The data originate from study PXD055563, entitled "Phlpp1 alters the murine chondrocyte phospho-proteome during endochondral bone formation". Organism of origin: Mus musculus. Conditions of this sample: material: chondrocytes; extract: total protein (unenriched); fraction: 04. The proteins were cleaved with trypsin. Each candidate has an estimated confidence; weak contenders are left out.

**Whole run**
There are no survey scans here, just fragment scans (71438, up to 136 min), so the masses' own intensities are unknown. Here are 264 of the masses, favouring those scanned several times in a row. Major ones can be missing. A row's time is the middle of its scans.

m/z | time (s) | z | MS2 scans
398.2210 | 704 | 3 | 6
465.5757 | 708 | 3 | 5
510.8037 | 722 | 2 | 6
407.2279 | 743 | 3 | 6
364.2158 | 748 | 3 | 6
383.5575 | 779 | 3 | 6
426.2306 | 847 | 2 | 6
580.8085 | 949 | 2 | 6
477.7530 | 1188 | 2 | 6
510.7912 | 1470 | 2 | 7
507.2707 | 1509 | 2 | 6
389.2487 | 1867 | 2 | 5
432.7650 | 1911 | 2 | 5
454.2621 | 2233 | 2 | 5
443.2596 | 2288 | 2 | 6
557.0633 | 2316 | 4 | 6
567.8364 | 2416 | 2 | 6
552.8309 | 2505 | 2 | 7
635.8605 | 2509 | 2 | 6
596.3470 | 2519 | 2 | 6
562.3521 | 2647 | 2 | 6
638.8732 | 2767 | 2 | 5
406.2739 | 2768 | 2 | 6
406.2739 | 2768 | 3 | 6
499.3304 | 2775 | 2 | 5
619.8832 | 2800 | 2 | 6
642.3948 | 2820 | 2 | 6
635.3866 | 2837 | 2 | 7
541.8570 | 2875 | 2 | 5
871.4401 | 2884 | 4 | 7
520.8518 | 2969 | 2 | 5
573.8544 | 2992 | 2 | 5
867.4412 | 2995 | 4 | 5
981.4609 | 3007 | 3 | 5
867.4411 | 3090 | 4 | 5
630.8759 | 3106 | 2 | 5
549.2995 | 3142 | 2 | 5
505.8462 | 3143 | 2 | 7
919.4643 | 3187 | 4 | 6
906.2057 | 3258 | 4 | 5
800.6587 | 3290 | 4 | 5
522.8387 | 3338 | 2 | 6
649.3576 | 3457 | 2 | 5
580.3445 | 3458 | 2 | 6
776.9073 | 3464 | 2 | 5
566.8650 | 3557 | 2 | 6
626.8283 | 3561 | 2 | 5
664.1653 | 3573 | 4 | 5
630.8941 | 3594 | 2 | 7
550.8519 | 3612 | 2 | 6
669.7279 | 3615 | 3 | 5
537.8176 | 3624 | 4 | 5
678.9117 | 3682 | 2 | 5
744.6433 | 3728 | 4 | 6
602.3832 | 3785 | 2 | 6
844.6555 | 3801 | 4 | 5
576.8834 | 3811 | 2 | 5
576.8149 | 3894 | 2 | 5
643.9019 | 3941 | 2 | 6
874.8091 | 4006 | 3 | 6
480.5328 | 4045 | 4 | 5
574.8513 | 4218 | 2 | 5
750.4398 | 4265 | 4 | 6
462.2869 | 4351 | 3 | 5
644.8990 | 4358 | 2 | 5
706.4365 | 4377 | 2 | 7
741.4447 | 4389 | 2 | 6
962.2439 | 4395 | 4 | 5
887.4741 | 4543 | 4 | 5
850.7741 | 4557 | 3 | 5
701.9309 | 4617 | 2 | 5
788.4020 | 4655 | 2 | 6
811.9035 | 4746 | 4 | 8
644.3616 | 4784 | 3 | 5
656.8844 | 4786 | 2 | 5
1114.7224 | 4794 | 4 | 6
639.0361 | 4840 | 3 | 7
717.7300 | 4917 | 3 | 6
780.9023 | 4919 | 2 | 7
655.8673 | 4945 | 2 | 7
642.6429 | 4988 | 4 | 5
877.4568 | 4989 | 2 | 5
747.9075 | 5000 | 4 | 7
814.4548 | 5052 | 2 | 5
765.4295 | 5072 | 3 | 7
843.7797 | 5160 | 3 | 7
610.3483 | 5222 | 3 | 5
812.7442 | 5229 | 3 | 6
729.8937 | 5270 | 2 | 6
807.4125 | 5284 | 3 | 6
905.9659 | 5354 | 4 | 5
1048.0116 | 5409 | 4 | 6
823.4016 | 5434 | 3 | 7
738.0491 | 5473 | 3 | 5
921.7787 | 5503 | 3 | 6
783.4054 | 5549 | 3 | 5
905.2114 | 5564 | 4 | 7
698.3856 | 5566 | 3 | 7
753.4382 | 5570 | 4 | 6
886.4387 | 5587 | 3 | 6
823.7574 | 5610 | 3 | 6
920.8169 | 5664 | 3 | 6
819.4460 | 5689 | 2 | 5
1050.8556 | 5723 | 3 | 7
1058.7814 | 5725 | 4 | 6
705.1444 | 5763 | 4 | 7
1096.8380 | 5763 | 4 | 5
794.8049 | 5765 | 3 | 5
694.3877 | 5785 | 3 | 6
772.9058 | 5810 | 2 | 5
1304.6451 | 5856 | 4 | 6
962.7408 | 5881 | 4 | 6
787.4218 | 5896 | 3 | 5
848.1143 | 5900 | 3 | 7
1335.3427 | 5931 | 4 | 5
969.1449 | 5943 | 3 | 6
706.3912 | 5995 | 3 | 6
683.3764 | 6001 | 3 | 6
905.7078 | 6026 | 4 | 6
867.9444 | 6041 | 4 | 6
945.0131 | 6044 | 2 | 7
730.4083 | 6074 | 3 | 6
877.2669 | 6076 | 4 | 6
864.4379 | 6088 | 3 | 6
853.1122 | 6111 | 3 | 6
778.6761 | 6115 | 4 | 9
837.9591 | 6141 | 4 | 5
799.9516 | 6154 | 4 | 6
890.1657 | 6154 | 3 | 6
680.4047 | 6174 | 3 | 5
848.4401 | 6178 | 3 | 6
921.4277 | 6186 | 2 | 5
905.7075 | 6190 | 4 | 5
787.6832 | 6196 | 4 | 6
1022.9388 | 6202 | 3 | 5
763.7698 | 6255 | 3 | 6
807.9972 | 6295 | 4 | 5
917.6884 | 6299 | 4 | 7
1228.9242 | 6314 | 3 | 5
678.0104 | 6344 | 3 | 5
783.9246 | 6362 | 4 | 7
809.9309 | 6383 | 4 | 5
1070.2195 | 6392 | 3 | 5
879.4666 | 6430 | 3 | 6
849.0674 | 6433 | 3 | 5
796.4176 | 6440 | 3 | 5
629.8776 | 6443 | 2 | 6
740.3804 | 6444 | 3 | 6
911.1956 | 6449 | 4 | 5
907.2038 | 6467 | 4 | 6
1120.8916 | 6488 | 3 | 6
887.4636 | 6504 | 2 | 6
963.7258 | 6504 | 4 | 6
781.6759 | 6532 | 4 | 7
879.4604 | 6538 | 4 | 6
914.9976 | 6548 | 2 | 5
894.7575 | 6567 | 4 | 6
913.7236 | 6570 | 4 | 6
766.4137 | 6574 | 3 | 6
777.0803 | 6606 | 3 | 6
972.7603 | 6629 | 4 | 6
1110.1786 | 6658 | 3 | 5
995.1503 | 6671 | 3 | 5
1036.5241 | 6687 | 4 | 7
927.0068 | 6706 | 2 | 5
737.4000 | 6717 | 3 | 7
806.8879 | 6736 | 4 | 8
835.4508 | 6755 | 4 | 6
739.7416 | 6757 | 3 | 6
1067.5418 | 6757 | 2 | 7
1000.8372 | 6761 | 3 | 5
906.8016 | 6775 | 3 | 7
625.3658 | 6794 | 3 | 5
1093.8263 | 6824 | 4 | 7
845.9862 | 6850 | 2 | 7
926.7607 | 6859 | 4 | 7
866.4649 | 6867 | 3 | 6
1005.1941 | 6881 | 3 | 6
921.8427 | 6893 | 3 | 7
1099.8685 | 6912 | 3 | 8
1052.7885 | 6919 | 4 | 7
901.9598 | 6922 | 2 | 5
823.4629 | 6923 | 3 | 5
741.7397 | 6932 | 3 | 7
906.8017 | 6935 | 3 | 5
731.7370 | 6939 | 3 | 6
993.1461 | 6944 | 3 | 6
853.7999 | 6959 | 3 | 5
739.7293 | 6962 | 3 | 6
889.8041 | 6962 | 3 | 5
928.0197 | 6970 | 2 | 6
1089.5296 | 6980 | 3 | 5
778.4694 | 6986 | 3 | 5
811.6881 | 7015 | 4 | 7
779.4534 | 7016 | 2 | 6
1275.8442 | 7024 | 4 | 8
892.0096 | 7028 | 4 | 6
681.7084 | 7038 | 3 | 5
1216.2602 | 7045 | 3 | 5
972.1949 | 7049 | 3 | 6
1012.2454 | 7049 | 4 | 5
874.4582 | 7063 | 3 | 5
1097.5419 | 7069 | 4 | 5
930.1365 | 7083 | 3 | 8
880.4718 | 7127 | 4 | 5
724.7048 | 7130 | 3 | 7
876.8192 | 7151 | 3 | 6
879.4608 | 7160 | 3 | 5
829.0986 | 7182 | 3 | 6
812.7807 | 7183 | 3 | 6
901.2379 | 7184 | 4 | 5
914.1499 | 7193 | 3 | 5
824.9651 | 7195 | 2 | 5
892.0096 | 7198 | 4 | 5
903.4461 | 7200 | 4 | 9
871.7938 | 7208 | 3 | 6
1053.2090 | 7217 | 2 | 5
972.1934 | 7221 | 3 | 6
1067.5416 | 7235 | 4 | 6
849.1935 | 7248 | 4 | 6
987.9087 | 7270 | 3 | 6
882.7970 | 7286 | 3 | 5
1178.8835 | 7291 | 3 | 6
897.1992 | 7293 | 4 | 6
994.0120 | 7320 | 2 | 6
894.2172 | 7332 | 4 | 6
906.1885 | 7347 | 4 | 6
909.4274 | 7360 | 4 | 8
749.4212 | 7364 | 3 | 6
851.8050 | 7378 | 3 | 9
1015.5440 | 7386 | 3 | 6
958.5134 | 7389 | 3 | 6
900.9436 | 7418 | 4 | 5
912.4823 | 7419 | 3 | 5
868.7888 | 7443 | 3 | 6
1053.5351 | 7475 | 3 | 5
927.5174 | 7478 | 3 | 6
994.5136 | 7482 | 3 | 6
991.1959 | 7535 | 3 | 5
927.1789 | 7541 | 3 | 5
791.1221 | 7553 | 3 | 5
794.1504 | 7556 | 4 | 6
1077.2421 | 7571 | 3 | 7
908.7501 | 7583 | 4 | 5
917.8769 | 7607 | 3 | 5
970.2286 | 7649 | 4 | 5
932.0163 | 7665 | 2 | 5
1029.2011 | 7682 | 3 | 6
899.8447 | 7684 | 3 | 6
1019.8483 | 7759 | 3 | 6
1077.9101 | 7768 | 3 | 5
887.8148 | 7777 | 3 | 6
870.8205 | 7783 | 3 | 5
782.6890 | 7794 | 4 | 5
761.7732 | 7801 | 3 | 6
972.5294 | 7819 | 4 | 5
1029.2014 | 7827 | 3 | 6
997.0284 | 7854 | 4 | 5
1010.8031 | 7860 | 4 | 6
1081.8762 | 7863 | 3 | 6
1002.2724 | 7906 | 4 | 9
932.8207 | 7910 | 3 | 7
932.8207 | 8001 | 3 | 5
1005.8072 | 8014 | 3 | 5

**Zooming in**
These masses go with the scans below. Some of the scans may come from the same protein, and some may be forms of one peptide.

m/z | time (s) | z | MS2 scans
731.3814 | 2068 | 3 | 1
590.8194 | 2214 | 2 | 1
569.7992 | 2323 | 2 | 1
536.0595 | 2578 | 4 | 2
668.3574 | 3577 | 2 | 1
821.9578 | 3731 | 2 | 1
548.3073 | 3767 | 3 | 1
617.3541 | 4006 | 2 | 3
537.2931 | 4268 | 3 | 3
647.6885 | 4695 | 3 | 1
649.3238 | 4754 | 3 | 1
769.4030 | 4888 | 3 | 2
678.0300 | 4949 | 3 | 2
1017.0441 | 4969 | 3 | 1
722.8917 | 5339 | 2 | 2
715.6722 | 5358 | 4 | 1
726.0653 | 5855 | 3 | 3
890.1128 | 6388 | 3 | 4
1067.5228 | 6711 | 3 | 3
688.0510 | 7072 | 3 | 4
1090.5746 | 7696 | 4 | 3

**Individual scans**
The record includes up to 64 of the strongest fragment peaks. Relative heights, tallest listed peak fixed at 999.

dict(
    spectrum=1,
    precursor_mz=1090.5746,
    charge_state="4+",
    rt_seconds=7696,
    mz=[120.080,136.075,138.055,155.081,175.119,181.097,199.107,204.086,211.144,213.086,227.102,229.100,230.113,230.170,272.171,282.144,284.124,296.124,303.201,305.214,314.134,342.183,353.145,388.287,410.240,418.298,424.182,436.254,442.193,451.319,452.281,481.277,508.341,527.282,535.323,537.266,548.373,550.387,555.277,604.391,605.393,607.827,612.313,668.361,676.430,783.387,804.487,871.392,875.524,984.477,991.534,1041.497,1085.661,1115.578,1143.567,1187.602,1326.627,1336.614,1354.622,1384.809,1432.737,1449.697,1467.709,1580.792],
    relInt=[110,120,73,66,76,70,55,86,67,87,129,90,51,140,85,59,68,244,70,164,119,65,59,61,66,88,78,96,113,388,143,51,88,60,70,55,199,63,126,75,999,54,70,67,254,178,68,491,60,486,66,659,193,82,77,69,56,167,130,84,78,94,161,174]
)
Fragment assignments:
y1 +K(+304.21): 451.319
y2 +G: 508.341
y3 +P: 605.393
y3++: 303.201
y4 +A: 676.430
y5 +Q: 804.487
y6 +A: 875.524
y8 +PL: 1085.661
y11 +PTT: 1384.809
b1 +(+304.21)-F: 452.281
b2 +C(+57.02): 612.313
b5 +SGD: 871.392
b6 +L: 984.477
b7 +G: 1041.497
b10 +PES: 1354.622
b11 +I: 1467.709
b12 +L: 1580.792
b10-H2O: 1336.614
b11-H2O: 1449.697
a10: 1326.627
int. GP: 155.081
int. PT-H2O: 181.097
int. PT: 199.107
int. LP: 211.144
int. PD: 213.086
int. PE: 227.102
int. PM: 229.100
int. TQ: 230.113
int. GPE: 284.124
int. PES-H2O: 296.124
int. PES: 314.134
int. PML: 342.183
int. PLAQ: 410.240
int. PDTQ: 442.193
int. PLAQA: 481.277
int. PDTQL: 555.277
int. PDTQLL: 668.361
imm. F: 120.080
whole tag: 305.214
First choice: (+304.21)-FC(+57.02)SGDLGPESILPDTQLLDPMLAEAPTTPLAQAPGK(+304.21)
Certainty: 0.90
Could also be: none
Source protein: Long-chain fatty acid transport protein 1 (Slc27a1, Q60714)

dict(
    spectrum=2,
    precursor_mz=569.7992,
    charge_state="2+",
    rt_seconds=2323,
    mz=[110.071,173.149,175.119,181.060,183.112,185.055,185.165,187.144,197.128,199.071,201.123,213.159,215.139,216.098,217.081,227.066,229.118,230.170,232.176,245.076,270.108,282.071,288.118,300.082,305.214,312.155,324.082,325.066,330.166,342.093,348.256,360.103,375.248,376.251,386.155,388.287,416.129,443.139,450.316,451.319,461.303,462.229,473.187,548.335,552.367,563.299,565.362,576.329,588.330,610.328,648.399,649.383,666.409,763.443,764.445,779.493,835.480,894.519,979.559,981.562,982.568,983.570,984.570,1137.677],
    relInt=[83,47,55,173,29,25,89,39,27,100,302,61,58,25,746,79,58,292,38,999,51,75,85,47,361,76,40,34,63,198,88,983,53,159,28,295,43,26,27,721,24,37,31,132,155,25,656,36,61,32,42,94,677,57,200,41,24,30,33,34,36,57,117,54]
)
Fragment assignments:
y1 +K(+304.21): 451.319
y2 +N: 565.362
y3 +T: 666.409
y4 +L: 779.493
y5 +D: 894.519
b2 +DE: 245.076
b3 +D: 360.103
b4 +L: 473.187
y2-NH3: 548.335
y3-H2O: 648.399
y3-NH3: 649.383
b2-H2O: 227.066
b3-H2O: 342.093
a2: 217.081
int. LT-CO: 187.144
int. LT-H2O: 197.128
int. DL-CO: 201.123
int. LT: 215.139
int. TN: 216.098
int. DL: 229.118
int. DLT-H2O: 312.155
int. DLT: 330.166
whole tag: 305.214
First choice: DEDLTNK(+304.21)
Certainty: 0.98
Could also be: none
Source protein: Inhibitor of nuclear factor kappa-B kinase-interacting protein (Ikbip, Q9DBZ1)

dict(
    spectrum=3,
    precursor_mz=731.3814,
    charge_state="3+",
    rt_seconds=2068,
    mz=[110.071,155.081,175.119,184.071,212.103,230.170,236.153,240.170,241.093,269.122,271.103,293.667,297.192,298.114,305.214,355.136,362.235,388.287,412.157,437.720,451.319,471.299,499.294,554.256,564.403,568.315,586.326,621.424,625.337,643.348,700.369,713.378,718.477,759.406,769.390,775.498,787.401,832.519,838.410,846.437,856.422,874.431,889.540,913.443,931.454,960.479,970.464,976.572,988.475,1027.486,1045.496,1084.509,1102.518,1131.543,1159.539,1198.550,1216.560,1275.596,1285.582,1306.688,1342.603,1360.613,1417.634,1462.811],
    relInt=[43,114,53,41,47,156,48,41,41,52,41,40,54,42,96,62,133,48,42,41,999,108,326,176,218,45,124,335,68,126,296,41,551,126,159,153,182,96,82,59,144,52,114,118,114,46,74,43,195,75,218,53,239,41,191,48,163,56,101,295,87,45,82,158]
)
Fragment assignments:
y1 +K(+304.21): 451.319
y2 +I: 564.403
y3 +G: 621.424
y4 +P: 718.477
y5 +G: 775.498
y6 +G: 832.519
y7 +G: 889.540
y8 +S: 976.572
b1 +(+304.21)-G: 362.235
b2 +H: 499.294
b3 +S: 586.326
b3++: 293.667
b4 +G: 643.348
b5 +G: 700.369
b6 +S: 787.401
b7 +S: 874.431
b7++: 437.720
b8 +G: 931.454
b9 +G: 988.475
b10 +G: 1045.496
b11 +G: 1102.518
b12 +G: 1159.539
b13 +G: 1216.560
b15 +SG: 1360.613
b16 +G: 1417.634
y19-H2O++: 838.410
b3-H2O: 568.315
b4-H2O: 625.337
b6-H2O: 769.390
b7-H2O: 856.422
b8-H2O: 913.443
b9-H2O: 970.464
b10-H2O: 1027.486
b11-H2O: 1084.509
b13-H2O: 1198.550
b14-H2O: 1285.582
b15-H2O: 1342.603
a2: 471.299
a6: 759.406
a7: 846.437
a9: 960.479
a12: 1131.543
int. GP: 155.081
int. GGP: 212.103
int. GGGP: 269.122
imm. H: 110.071
whole tag: 305.214
First choice: (+304.21)-GHSGGSSGGGGGGSGGGPGIK(+304.21)
Certainty: 0.99
Could also be: none
Source protein: Fibronectin type III domain-containing protein 3B (Fndc3b, Q6NWW9)

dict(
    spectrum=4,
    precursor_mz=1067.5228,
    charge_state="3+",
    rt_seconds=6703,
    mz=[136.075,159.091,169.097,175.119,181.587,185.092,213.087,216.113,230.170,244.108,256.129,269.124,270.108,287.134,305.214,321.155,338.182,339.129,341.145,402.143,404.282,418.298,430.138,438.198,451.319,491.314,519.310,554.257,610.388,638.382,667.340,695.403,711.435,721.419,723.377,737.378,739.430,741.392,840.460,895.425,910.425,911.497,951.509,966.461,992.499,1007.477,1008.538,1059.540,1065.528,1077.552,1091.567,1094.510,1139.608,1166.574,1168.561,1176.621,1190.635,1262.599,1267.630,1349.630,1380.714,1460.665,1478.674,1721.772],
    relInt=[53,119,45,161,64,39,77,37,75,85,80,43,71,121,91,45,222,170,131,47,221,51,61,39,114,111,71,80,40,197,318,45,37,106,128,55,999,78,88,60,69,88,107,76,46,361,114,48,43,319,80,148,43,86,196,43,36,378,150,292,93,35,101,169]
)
Fragment assignments:
y1 +R: 175.119
y2 +Y: 338.182
y4 +SE: 554.257
y5 +I: 667.340
y8 +GAD: 910.425
y9 +P: 1007.477
y10 +S: 1094.510
y12 +PA: 1262.599
y13 +S: 1349.630
y14 +E: 1478.674
y16 +GW: 1721.772
b1 +(+304.21)-V: 404.282
b2 +S: 491.314
b3 +F: 638.382
b4 +T: 739.430
b6 +PD: 951.509
b7 +G: 1008.538
b8 +C(+57.02): 1168.561
b9 +V: 1267.630
b10 +L: 1380.714
y2-NH3: 321.155
y14-H2O: 1460.665
b4-H2O: 721.419
a3: 610.388
a4: 711.435
int. PA: 169.097
int. SP: 185.092
int. PD: 213.087
int. GW-CO: 216.113
int. GW: 244.108
int. SPA: 256.129
int. PDG: 270.108
int. PGAD: 341.145
int. PDGC(+57.02): 430.138
imm. Y: 136.075
imm. W: 159.091
whole tag: 305.214
First choice: (+304.21)-VSFTPDGC(+57.02)VLVGWESPASPGADISEYR
Certainty: 0.99
Could also be: none
Source protein: Fibronectin type III domain-containing protein 3B (Fndc3b, Q6NWW9)

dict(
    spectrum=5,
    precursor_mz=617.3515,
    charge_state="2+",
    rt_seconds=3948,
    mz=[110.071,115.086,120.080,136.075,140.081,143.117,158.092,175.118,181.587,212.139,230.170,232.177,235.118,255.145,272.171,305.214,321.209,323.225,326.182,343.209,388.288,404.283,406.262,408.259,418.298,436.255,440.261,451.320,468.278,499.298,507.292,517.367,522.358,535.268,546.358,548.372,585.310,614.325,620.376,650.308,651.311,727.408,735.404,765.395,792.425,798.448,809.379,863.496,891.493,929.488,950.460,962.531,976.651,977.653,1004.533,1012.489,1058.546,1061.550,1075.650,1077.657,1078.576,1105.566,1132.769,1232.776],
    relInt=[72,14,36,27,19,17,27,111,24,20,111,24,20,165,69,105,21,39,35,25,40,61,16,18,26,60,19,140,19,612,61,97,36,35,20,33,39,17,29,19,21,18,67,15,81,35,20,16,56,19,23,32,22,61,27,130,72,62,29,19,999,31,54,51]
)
Fragment assignments:
y1 +R: 175.118
y2 +P: 272.171
y3 +A: 343.209
y5 +GV: 499.298
y6 +D: 614.325
y7 +I: 727.408
y8 +A: 798.448
b1 +(+304.21)-M: 436.255
b2 +A: 507.292
b3 +I: 620.376
b4 +D: 735.404
b5 +G: 792.425
b6 +V: 891.493
b7 +A: 962.531
y1-NH3: 158.092
y2-NH3: 255.145
y3-NH3: 326.182
a1: 408.259
a6: 863.496
whole tag: 305.214
First choice: (+304.21)-MAIDGVAPR
Certainty: 0.99
Could also be: none
Source protein: 5'-3' exoribonuclease 2 (Xrn2, Q9DBR1)

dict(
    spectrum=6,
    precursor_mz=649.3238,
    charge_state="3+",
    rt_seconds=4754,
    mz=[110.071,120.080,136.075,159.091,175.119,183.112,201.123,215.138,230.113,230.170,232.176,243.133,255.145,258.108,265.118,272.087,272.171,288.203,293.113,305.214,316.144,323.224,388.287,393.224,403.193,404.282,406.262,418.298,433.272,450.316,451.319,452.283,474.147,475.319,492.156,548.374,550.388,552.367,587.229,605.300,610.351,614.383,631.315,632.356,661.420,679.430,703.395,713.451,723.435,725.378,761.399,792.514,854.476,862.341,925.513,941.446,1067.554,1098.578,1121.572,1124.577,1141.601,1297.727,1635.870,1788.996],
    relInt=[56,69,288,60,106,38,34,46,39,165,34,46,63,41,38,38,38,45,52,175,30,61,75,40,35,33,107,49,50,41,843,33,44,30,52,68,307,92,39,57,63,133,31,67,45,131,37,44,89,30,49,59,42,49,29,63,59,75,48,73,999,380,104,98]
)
Fragment assignments:
y1 +K(+304.21): 451.319
y2 +V: 550.388
y3 +E: 679.430
y4 +L: 792.514
b5: 492.156
b8 +LQE: 862.341
y3-H2O: 661.420
b3-H2O: 272.087
b5-H2O: 474.147
b6-H2O: 587.229
imm. Y: 136.075
whole tag: 305.214
First choice: SSDSDLQEYELEVK(+304.21)
Certainty: 0.90
Could also be: none
Source protein: Fibronectin type III domain-containing protein 3B (Fndc3b, Q6NWW9)

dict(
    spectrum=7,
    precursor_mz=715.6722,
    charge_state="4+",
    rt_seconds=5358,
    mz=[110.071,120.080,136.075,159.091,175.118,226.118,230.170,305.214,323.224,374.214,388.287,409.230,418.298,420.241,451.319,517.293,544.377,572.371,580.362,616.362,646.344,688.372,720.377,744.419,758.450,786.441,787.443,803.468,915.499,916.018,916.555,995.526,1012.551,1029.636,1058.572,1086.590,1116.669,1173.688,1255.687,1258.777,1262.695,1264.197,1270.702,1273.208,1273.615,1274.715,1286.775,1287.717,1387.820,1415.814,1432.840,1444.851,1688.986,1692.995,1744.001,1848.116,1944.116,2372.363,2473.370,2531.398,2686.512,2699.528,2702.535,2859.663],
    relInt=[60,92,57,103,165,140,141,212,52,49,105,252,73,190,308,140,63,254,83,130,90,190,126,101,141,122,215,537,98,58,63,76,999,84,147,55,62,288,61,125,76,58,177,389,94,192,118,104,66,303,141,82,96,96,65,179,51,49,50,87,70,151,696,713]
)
Fragment assignments:
y1 +R: 175.118
y3 +QA: 374.214
y6 +SNI: 688.372
y7 +V: 787.443
y8 +Q: 915.499
y9 +P: 1012.551
y10 +K(+304.21): 1444.851
y13 +GIE: 1744.001
y14++ +S: 916.018
y15 +L: 1944.116
b4: 803.468
b5 +I: 916.555
b6 +L: 1029.636
b7 +S: 1116.669
b8 +G: 1173.688
b9 +I: 1286.775
b10 +E: 1415.814
b11 +K(+304.21): 1848.116
y9-NH3: 995.526
b4-NH3: 786.441
a9: 1258.777
a10: 1387.820
prec: 2859.663
whole tag: 305.214
First choice: (+304.21)-RVQDILSGIEK(+304.21)PQVSNIQAR
Certainty: 0.99
Could also be: none
Source protein: Fibronectin type III domain-containing protein 3B (Fndc3b, Q6NWW9)

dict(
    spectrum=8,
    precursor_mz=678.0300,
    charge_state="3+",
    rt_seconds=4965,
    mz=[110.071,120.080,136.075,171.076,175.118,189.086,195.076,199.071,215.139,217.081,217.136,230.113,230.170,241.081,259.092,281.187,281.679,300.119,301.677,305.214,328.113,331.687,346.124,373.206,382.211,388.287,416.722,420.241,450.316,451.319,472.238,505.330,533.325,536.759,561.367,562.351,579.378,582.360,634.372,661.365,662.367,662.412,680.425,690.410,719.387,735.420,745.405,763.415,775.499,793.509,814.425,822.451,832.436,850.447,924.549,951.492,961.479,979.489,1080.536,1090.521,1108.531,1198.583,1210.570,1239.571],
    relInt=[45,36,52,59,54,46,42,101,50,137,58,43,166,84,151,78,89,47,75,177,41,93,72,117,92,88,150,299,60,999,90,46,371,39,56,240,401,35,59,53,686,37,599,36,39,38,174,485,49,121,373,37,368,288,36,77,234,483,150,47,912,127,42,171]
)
Fragment assignments:
y1 +K(+304.21): 451.319
y2 +Q: 579.378
y3 +T: 680.425
y4 +L: 793.509
y5 +M: 924.549
b1 +(+304.21)-D: 420.241
b2 +I: 533.325
b3 +E: 662.367
b4 +T: 763.415
b5 +S: 850.447
b6 +E: 979.489
b7 +E: 1108.531
b8 +M: 1239.571
y2-H2O: 561.367
y2-NH3: 562.351
y2-NH3++: 281.679
y3-H2O: 662.412
y4-H2O: 775.499
b4-H2O: 745.405
b5-H2O: 832.436
b6-H2O: 961.479
b7-H2O: 1090.521
a2: 505.330
a3: 634.372
a4: 735.420
a5: 822.451
a6: 951.492
a7: 1080.536
int. TS-H2O: 171.076
int. TS: 189.086
int. SE-H2O: 199.071
int. LT: 215.139
int. SE: 217.081
int. TQ: 230.113
int. EE-H2O: 241.081
int. EE: 259.092
int. SEE-H2O: 328.113
int. SEE: 346.124
whole tag: 305.214
First choice: (+304.21)-DIETSEEMLTQK(+304.21)
Certainty: 0.99
Could also be: none
Source protein: Inhibitor of nuclear factor kappa-B kinase-interacting protein (Ikbip, Q9DBZ1)

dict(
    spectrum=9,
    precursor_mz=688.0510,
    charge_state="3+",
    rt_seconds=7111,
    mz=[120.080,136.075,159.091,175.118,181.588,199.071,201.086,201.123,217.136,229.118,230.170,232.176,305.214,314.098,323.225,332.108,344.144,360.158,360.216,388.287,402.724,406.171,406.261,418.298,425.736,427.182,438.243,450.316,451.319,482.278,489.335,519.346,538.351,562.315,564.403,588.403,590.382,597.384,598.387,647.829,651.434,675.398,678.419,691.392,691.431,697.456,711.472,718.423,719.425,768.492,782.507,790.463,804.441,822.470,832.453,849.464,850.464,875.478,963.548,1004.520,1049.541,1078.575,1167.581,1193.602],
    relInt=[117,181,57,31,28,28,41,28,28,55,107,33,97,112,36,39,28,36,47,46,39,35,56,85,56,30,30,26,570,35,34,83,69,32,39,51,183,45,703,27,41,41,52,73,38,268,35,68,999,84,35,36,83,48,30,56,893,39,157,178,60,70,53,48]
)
Fragment assignments:
y1 +K(+304.21): 451.319
y2 +F: 598.387
y3 +V: 697.456
y4 +A: 768.492
b1 +(+304.21)-T: 406.261
b2 +L: 519.346
b3 +A: 590.382
b4 +E: 719.425
b5 +M: 850.464
b6 +I: 963.548
b7 +D: 1078.575
b8 +D: 1193.602
b5-H2O: 832.453
a4: 691.431
a5: 822.470
int. AE: 201.086
int. ID-CO: 201.123
int. ID: 229.118
int. DDT-H2O: 314.098
int. DDT: 332.108
int. IDD: 344.144
int. MID: 360.158
imm. F: 120.080
whole tag: 305.214
First choice: (+304.21)-TLAEMIDDTAVFK(+304.21)
Certainty: 0.99
Could also be: none
Source protein: Inhibitor of nuclear factor kappa-B kinase-interacting protein (Ikbip, Q9DBZ1)

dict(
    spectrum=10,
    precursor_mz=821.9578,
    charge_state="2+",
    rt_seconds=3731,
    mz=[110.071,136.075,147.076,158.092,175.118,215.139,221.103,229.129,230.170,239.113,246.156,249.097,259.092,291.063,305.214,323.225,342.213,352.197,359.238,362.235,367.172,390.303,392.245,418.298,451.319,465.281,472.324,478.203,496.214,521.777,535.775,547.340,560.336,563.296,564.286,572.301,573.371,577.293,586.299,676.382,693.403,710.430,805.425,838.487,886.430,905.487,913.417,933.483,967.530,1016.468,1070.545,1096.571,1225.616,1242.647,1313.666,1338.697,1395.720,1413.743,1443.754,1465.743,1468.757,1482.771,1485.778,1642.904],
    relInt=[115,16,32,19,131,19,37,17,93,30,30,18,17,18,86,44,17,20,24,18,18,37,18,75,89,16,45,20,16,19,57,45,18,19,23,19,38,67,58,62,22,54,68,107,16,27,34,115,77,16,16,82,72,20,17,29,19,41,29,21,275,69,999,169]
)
Fragment assignments:
y1 +R: 175.118
y2 +A: 246.156
y3 +L: 359.238
y4 +L: 472.324
y5 +T: 573.371
y6 +H: 710.430
y7 +Q: 838.487
y8 +E: 967.530
y9 +E: 1096.571
y10 +E: 1225.616
b1 +(+304.21)-L: 418.298
b2 +E: 547.340
b3 +E: 676.382
b4 +E: 805.425
b5 +Q: 933.483
b6 +H: 1070.545
b6++: 535.775
b7++ +T: 586.299
y1-NH3: 158.092
y2-NH3: 229.129
y3-NH3: 342.213
y6-NH3: 693.403
b7-H2O++: 577.293
a1: 390.303
a5: 905.487
prec: 1642.904
int. HTL: 352.197
int. QHT: 367.172
int. HTLL: 465.281
int. EQHT: 496.214
imm. H: 110.071
whole tag: 305.214
First choice: (+304.21)-LEEEQHTLLAR
Certainty: 0.99
Could also be: none
Source protein: Inhibitor of nuclear factor kappa-B kinase-interacting protein (Ikbip, Q9DBZ1)

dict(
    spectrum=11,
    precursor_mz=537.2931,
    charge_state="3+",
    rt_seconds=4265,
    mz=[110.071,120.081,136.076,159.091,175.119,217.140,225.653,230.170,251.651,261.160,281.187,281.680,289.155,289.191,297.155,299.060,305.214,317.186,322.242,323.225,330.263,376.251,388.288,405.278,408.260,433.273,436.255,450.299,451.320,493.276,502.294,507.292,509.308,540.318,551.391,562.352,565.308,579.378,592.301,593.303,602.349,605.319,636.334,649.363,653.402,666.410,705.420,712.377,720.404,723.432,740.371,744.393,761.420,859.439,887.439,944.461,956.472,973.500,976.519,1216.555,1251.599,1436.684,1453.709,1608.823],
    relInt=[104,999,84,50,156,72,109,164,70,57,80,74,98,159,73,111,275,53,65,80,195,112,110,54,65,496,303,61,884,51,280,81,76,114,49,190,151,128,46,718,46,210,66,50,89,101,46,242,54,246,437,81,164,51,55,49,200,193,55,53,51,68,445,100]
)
Fragment assignments:
y1 +K(+304.21): 451.320
y2 +Q: 579.378
y3 +S: 666.410
y4 +G: 723.432
b1 +(+304.21)-Q: 433.273
b2 +C(+57.02): 593.303
b3 +F: 740.371
b4 +F: 887.439
b5 +G: 944.461
y2-NH3: 562.352
y2-NH3++: 281.680
y4-H2O: 705.420
a1: 405.278
a2: 565.308
a3: 712.377
a4: 859.439
imm. F: 120.081
whole tag: 305.214
First choice: (+304.21)-QC(+57.02)FFGSQK(+304.21)
Certainty: 0.99
Could also be: none
Source protein: Fibronectin type III domain-containing protein 3B (Fndc3b, Q6NWW9)

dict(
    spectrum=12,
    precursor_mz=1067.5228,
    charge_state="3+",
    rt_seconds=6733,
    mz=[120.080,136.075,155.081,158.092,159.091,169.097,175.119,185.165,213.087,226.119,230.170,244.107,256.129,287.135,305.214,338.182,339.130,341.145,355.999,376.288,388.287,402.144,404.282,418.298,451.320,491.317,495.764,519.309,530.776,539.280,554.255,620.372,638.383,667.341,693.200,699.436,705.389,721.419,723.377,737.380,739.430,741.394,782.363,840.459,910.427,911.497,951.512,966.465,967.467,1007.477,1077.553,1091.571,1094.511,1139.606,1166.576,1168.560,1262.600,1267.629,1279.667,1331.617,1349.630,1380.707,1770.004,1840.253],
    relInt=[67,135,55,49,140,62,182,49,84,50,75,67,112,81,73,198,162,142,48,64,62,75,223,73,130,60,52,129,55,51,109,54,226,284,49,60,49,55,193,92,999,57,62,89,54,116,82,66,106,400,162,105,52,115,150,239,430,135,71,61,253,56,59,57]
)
Same precursor as scan 4. Recurring here: that scan's y2, y4, y5, y8, y9, y10, y12 and y13.
Fragment assignments:
y1 +R: 175.119
y2 +Y: 338.182
y4 +SE: 554.255
y5 +I: 667.341
y6 +D: 782.363
y8 +GA: 910.427
y9 +P: 1007.477
y10 +S: 1094.511
y12 +PA: 1262.600
y13 +S: 1349.630
y18++: 967.467
b1 +(+304.21)-V: 404.282
b2 +S: 491.317
b3 +F: 638.383
b4 +T: 739.430
b6 +PD: 951.512
b8 +GC(+57.02): 1168.560
b9 +V: 1267.629
b10 +L: 1380.707
y1-NH3: 158.092
y13-H2O: 1331.617
b3-H2O: 620.372
b4-H2O: 721.419
a1: 376.288
int. PG: 155.081
int. PA: 169.097
int. PD: 213.087
int. PGA: 226.119
int. GW: 244.107
int. SPA: 256.129
int. PGAD: 341.145
imm. F: 120.080
imm. Y: 136.075
imm. W: 159.091
whole tag: 305.214
First choice: (+304.21)-VSFTPDGC(+57.02)VLVGWESPASPGADISEYR
Certainty: 0.99
Could also be: none
Source protein: Fibronectin type III domain-containing protein 3B (Fndc3b, Q6NWW9)

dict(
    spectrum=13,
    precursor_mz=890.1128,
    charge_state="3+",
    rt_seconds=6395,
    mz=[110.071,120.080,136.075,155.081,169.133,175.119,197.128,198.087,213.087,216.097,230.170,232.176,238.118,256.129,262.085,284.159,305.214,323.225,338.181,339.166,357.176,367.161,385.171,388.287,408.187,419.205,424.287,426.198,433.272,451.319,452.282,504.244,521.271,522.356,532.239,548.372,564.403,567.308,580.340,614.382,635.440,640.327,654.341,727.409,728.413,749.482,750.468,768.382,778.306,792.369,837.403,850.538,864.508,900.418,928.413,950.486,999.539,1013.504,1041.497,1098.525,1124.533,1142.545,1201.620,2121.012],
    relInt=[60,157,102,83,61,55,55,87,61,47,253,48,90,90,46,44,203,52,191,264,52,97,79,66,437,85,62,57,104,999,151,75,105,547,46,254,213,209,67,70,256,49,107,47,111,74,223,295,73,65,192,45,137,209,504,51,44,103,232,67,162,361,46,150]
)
Fragment assignments:
y1 +K(+304.21): 451.319
y2 +A: 522.356
y3 +L: 635.440
y4 +N: 749.482
y5 +D: 864.508
b1 +(+304.21)-F: 452.282
b2 +D: 567.308
b3 +S: 654.341
b4 +N: 768.382
b5 +C(+57.02): 928.413
b6 +I: 1041.497
b7 +T: 1142.545
b7-H2O: 1124.533
a1: 424.287
a5: 900.418
a6: 1013.504
int. PG: 155.081
int. TPG-H2O: 238.118
int. TPG: 256.129
int. TPGT: 357.176
int. PGTE: 385.171
int. PGTEF: 532.239
imm. F: 120.080
whole tag: 305.214
First choice: (+304.21)-FDSNC(+57.02)ITPGTEFMDNLAK(+304.21)
Certainty: 0.99
Could also be: none
Source protein: 5'-3' exoribonuclease 2 (Xrn2, Q9DBR1)

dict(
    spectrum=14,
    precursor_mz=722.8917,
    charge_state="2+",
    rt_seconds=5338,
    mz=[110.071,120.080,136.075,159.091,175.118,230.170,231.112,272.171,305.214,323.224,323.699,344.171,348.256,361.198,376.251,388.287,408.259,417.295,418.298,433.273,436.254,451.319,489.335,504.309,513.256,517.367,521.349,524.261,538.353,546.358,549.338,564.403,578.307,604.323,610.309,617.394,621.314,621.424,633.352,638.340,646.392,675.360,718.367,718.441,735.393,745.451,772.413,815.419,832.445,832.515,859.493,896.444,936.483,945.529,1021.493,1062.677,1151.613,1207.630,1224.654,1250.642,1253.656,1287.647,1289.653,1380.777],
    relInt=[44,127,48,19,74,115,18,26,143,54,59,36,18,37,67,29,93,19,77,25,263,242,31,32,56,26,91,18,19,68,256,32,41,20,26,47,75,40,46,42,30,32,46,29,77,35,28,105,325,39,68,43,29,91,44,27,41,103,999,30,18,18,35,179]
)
Fragment assignments:
y1 +R: 175.118
y2 +W: 361.198
y7: 896.444
b1 +(+304.21)-M: 436.254
b2 +L: 549.338
b3 +P: 646.392
y2-NH3: 344.171
y5-CH4SO: 638.340
y6-CH4SO: 735.393
y7-CH4SO: 832.445
y8-CH4SO: 945.529
a1: 408.259
a2: 521.349
imm. W: 159.091
whole tag: 305.214
First choice: (+304.21)-MLPPPPM(+15.99)WR
Certainty: 0.99
Could also be: none
Source protein: RNA-binding protein with serine-rich domain 1 (Rnps1, Q99M28)

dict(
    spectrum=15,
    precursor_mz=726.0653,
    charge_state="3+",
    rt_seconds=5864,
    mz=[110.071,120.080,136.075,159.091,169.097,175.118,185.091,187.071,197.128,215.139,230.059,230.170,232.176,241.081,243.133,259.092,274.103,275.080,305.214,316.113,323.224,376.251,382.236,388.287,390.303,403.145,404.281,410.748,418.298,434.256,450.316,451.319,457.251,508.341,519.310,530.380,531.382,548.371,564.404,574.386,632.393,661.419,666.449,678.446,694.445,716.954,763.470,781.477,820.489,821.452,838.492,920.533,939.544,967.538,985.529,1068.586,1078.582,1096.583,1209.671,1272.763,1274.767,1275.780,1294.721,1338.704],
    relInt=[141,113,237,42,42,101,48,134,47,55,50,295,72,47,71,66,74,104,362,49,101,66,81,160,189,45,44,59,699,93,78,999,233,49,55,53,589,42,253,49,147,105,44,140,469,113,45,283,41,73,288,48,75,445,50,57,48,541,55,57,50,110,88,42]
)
Fragment assignments:
y1 +K(+304.21): 451.319
y2 +L: 564.404
y3 +N: 678.446
b1 +(+304.21)-I: 418.298
b2 +I: 531.382
b3 +Y: 694.445
b4 +S: 781.477
b5 +G: 838.492
b6 +E: 967.538
b7 +E: 1096.583
b8 +L: 1209.671
b9 +E: 1338.704
y3-NH3: 661.419
y4-NH3: 821.452
b4-H2O: 763.470
b5-H2O: 820.489
b7-H2O: 1078.582
a1: 390.303
a3: 666.449
a6: 939.544
a7: 1068.586
int. GE: 187.071
int. EL-CO: 215.139
int. EE-H2O: 241.081
int. EL: 243.133
int. EE: 259.092
int. SGE: 274.103
int. C(+57.02)N: 275.080
int. GEE: 316.113
int. SGEE: 403.145
imm. Y: 136.075
whole tag: 305.214
First choice: (+304.21)-IIYSGEELEC(+57.02)NLK(+304.21)
Certainty: 0.99
Could also be: none
Source protein: Fibronectin type III domain-containing protein 3B (Fndc3b, Q6NWW9)

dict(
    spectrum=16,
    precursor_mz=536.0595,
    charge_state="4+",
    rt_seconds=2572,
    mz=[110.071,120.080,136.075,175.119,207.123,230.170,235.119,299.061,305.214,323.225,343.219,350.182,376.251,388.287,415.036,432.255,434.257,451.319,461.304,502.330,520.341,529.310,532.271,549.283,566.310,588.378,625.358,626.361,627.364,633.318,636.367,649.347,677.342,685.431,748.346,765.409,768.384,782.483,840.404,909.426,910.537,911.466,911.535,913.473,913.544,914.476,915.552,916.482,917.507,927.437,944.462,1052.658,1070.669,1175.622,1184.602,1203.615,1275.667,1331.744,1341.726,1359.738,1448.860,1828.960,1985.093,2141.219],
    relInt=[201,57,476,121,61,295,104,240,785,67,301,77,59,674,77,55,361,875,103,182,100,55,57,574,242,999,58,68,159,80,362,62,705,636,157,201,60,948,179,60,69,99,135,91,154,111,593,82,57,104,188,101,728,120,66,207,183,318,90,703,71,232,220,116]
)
Fragment assignments:
y1 +K(+304.21): 451.319
y2 +H: 588.378
y3 +P: 685.431
y3++: 343.219
y4 +P: 782.483
b1 +(+304.21)-E: 434.257
b2 +D: 549.283
b3 +Q: 677.342
b4 +Y: 840.404
b5 +S: 927.437
b6 +K(+304.21): 1359.738
b5-H2O: 909.426
b6-H2O: 1341.726
a3: 649.347
a6: 1331.744
prec: 2141.219
int. PH-CO: 207.123
int. PH: 235.119
int. SK(+304.21)-H2O: 502.330
int. SK(+304.21): 520.341
imm. H: 110.071
imm. Y: 136.075
whole tag: 305.214
First choice: (+304.21)-EDQYSK(+304.21)PPHK(+304.21)
Certainty: 0.99
Could also be: none
Source protein: Fibronectin type III domain-containing protein 3B (Fndc3b, Q6NWW9)

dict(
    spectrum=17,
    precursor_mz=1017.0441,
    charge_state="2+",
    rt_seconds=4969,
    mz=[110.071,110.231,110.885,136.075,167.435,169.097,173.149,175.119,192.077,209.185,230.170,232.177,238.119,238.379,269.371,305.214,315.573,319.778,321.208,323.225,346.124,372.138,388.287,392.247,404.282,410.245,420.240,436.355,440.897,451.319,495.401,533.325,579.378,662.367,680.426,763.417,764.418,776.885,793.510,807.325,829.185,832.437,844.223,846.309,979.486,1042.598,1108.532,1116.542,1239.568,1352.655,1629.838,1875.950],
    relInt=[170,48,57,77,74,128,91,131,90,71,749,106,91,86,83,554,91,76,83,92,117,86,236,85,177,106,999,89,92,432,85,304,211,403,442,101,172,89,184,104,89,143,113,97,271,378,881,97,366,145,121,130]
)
Fragment assignments:
y1 +K(+304.21): 451.319
y2 +Q: 579.378
y3 +T: 680.426
y4 +L: 793.510
b1 +(+304.21)-D: 420.240
b2 +I: 533.325
b3 +E: 662.367
b4 +T: 763.417
b6 +SE: 979.486
b7 +E: 1108.532
b8 +M: 1239.568
b9 +L: 1352.655
b5-H2O: 832.437
a1: 392.247
int. SEE: 346.124
whole tag: 305.214
b4 M+1: 764.418
First choice: (+304.21)-DIETSEEMLTQK(+304.21) isolated at M+1
Certainty: 0.99
Could also be: none
Source protein: Inhibitor of nuclear factor kappa-B kinase-interacting protein (Ikbip, Q9DBZ1)

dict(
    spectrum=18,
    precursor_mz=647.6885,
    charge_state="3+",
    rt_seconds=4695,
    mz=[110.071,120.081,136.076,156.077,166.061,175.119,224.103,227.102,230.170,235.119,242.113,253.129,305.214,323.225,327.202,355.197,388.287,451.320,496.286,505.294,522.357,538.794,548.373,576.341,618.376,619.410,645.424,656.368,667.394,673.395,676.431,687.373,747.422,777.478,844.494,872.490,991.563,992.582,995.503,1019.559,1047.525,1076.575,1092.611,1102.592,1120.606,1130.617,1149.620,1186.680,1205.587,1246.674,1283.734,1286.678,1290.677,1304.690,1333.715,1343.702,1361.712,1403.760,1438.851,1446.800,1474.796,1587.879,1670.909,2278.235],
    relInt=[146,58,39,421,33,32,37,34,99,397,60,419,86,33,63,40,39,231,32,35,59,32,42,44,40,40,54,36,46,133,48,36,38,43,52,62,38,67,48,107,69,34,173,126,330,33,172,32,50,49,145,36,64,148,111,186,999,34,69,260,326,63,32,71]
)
Fragment assignments:
y1 +H: 156.077
y2 +P: 253.129
b2 +(+304.21)-RD: 576.341
b5 +QPA: 872.490
b6 +F: 1019.559
b7 +T: 1120.606
b9 +PS: 1304.690
b10 +G: 1361.712
b11 +I: 1474.796
b12 +L: 1587.879
y2-H2O: 235.119
b3-NH3: 687.373
b7-H2O: 1102.592
b9-H2O: 1286.678
b10-H2O: 1343.702
b13-H2O: 1670.909
a5: 844.494
a6: 991.563
a7: 1092.611
a10: 1333.715
a11: 1446.800
int. PSG-H2O: 224.103
int. PSG: 242.113
int. PSGI: 355.197
imm. H: 110.071
imm. F: 120.081
whole tag: 305.214
First choice: (+304.21)-RDQPAFTPSGILTPH
Certainty: 0.99
Could also be: none
Source protein: 5'-3' exoribonuclease 2 (Xrn2, Q9DBR1)

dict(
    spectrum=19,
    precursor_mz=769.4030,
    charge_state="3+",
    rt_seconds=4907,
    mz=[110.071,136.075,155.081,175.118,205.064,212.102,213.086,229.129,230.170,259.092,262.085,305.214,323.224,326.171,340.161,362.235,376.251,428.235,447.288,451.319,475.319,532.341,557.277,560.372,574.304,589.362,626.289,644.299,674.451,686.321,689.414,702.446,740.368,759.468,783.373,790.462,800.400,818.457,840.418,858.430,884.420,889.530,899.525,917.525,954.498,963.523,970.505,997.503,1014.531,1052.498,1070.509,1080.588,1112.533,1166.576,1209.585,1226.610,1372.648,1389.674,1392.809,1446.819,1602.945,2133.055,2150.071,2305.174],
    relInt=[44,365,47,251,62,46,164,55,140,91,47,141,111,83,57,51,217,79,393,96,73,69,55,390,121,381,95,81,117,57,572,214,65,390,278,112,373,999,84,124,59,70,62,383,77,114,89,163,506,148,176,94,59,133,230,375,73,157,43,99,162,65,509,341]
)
Fragment assignments:
y1 +R: 175.118
y4 +ENR: 574.304
y6 +PE: 800.400
y8 +LT: 1014.531
y10 +PD: 1226.610
y11 +Y: 1389.674
b1 +(+304.21)-A: 376.251
b2 +A: 447.288
b3 +L: 560.372
b4 +E: 689.414
b5 +E: 818.457
b6 +V: 917.525
b7 +Y: 1080.588
y3-NH3: 428.235
y4-NH3: 557.277
y5-NH3: 686.321
y6-NH3: 783.373
y7-NH3: 884.420
y8-NH3: 997.503
y9-NH3: 1112.533
y10-NH3: 1209.585
y11-NH3: 1372.648
a5: 790.462
a6: 889.530
int. PD: 213.086
int. EE: 259.092
int. PDL: 326.171
int. PEENR: 626.289
imm. Y: 136.075
whole tag: 305.214
First choice: (+304.21)-AALEEVYPDLTPEENRR
Certainty: 0.99
Could also be: none
Source protein: 5'-3' exoribonuclease 2 (Xrn2, Q9DBR1)

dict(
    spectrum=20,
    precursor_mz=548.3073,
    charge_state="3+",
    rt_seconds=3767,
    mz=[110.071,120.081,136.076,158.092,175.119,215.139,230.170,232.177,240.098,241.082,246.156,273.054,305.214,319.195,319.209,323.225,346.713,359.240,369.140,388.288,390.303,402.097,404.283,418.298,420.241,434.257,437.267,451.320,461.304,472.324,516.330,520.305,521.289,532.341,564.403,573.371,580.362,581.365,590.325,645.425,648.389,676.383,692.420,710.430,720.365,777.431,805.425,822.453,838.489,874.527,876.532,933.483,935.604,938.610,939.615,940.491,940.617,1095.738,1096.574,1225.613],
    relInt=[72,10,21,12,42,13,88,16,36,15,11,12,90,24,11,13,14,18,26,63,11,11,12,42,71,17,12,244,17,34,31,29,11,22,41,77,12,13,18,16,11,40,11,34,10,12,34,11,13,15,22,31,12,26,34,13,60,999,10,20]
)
Same neutral mass as scan 10, at another charge. The peaks in common include scan 10's y2, y3, y4, y5, y6, y7, y9 and y10.
Fragment assignments:
y1 +R: 175.119
y2 +A: 246.156
y3 +L: 359.240
y4 +L: 472.324
y5 +T: 573.371
y6 +H: 710.430
y7 +Q: 838.489
y9 +EE: 1096.574
y10 +E: 1225.613
b1 +(+304.21)-L: 418.298
b3 +EE: 676.383
b4 +E: 805.425
b5 +Q: 933.483
y1-NH3: 158.092
y6-H2O: 692.420
y6-H2O++: 346.713
a1: 390.303
a3: 648.389
a4: 777.431
imm. H: 110.071
whole tag: 305.214
First choice: (+304.21)-LEEEQHTLLAR
Certainty: 0.99
Could also be: none
Source protein: Inhibitor of nuclear factor kappa-B kinase-interacting protein (Ikbip, Q9DBZ1)

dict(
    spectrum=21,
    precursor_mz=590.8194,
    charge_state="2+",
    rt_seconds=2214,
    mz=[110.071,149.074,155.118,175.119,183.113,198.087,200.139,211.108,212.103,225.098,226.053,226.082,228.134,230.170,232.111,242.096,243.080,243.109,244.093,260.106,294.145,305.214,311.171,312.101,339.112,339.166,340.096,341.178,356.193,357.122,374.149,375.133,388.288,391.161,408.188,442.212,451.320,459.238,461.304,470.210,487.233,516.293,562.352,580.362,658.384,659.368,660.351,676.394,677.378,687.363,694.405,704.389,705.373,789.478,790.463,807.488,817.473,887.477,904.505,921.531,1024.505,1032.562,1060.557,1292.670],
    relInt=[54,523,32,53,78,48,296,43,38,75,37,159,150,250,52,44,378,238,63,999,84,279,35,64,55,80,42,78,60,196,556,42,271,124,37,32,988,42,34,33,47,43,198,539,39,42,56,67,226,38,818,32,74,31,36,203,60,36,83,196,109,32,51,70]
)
Fragment assignments:
y1 +K(+304.21): 451.320
y2 +E: 580.362
y3 +N: 694.405
y4 +L: 807.488
y5 +N: 921.531
b2 +MQ: 260.106
b3 +N: 374.149
b4 +L: 487.233
y2-H2O: 562.352
y3-H2O: 676.394
y3-NH3: 677.378
y4-H2O: 789.478
y4-NH3: 790.463
y5-NH3: 904.505
y6-NH3: 1032.562
y6-H2O++: 516.293
b2-H2O: 242.096
b2-NH3: 243.080
b3-NH3: 357.122
b4-NH3: 470.210
a2: 232.111
a4: 459.238
int. NL-CO: 200.139
int. NE-H2O: 226.082
int. NL: 228.134
int. QN: 243.109
int. NE: 244.093
int. QNL: 356.193
whole tag: 305.214
First choice: MQNLNEK(+304.21)
Certainty: 0.99
Could also be: none
Source protein: Inhibitor of nuclear factor kappa-B kinase-interacting protein (Ikbip, Q9DBZ1)

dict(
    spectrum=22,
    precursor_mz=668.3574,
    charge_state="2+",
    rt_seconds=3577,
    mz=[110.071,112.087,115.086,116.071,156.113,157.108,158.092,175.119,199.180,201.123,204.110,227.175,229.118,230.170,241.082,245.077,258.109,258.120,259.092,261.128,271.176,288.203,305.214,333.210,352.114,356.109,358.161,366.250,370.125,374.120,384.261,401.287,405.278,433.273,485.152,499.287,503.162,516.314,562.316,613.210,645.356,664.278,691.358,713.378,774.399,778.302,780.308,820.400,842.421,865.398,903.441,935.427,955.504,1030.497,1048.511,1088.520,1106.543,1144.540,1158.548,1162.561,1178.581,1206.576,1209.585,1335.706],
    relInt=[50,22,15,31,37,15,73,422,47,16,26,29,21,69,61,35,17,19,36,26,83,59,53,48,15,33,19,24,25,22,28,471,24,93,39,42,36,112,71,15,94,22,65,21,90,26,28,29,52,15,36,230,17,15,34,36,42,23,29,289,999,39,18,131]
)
Fragment assignments:
y1 +R: 175.119
y2 +L: 288.203
y3 +L: 401.287
y4 +D: 516.314
y5 +E: 645.356
y6 +E: 774.399
y7 +E: 903.441
b1 +(+304.21)-Q: 433.273
b2 +E: 562.316
b3 +E: 691.358
b4 +E: 820.400
b5 +D: 935.427
b6 +L: 1048.511
y1-H2O: 157.108
y1-NH3: 158.092
y2-NH3: 271.176
y3-NH3: 384.261
y4-NH3: 499.287
b6-H2O: 1030.497
a1: 405.278
prec: 1335.706
int. LL-CO: 199.180
int. DL-CO: 201.123
int. LL: 227.175
int. DL: 229.118
int. EE-H2O: 241.082
int. ED: 245.077
int. EE: 259.092
int. EED-H2O: 356.109
int. EDL: 358.161
int. EED: 374.120
int. EEED: 503.162
imm. R-NH3: 112.087
whole tag: 305.214
First choice: (+304.21)-QEEEDLLR
Certainty: 0.99
Could also be: none
Source protein: Inhibitor of nuclear factor kappa-B kinase-interacting protein (Ikbip, Q9DBZ1)

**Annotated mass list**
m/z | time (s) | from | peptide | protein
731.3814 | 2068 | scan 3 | (+304.21)-GHSGGSSGGGGGGSGGGPGIK(+304.21) | Fndc3b
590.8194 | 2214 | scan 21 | MQNLNEK(+304.21) | Ikbip
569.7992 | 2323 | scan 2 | DEDLTNK(+304.21) | Ikbip
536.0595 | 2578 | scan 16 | (+304.21)-EDQYSK(+304.21)PPHK(+304.21) | Fndc3b
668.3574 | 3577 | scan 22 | (+304.21)-QEEEDLLR | Ikbip
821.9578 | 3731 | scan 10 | (+304.21)-LEEEQHTLLAR | Ikbip
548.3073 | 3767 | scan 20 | (+304.21)-LEEEQHTLLAR | Ikbip
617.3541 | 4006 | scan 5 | (+304.21)-MAIDGVAPR | Xrn2
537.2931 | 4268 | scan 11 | (+304.21)-QC(+57.02)FFGSQK(+304.21) | Fndc3b
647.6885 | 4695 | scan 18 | (+304.21)-RDQPAFTPSGILTPH | Xrn2
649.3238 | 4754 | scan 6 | SSDSDLQEYELEVK(+304.21) | Fndc3b
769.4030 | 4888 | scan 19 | (+304.21)-AALEEVYPDLTPEENRR | Xrn2
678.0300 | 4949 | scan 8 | (+304.21)-DIETSEEMLTQK(+304.21) | Ikbip
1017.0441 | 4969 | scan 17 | (+304.21)-DIETSEEMLTQK(+304.21) isolated at M+1 | Ikbip
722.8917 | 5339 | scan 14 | (+304.21)-MLPPPPM(+15.99)WR | Rnps1
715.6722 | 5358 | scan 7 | (+304.21)-RVQDILSGIEK(+304.21)PQVSNIQAR | Fndc3b
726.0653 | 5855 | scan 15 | (+304.21)-IIYSGEELEC(+57.02)NLK(+304.21) | Fndc3b
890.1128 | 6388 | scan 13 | (+304.21)-FDSNC(+57.02)ITPGTEFMDNLAK(+304.21) | Xrn2
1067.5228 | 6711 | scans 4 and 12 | (+304.21)-VSFTPDGC(+57.02)VLVGWESPASPGADISEYR | Fndc3b
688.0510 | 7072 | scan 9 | (+304.21)-TLAEMIDDTAVFK(+304.21) | Ikbip
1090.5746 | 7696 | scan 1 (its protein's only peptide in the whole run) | (+304.21)-FC(+57.02)SGDLGPESILPDTQLLDPMLAEAPTTPLAQAPGK(+304.21) | Slc27a1 (rests on one peptide)

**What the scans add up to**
- Scans 2, 8, 9, 10, 17, 20, 21 and 22: 6 peptides of Inhibitor of nuclear factor kappa-B kinase-interacting protein (Ikbip, Q9DBZ1). These scans cover residues 130-148, 159-171, 216-223 and 238-255 of its 373 residues.
- Scans 3, 4, 6, 7, 11, 12, 15 and 16: 7 peptides of Fibronectin type III domain-containing protein 3B (Fndc3b, Q6NWW9). These scans cover residues 184-193, 228-248, 260-293, 334-346, 430-437 and 778-804 of its 1207 residues.
- Scans 5, 13, 18 and 19: 4 peptides of 5'-3' exoribonuclease 2 (Xrn2, Q9DBR1). These scans cover residues 100-108, 155-172, 427-441 and 660-676 of its 951 residues.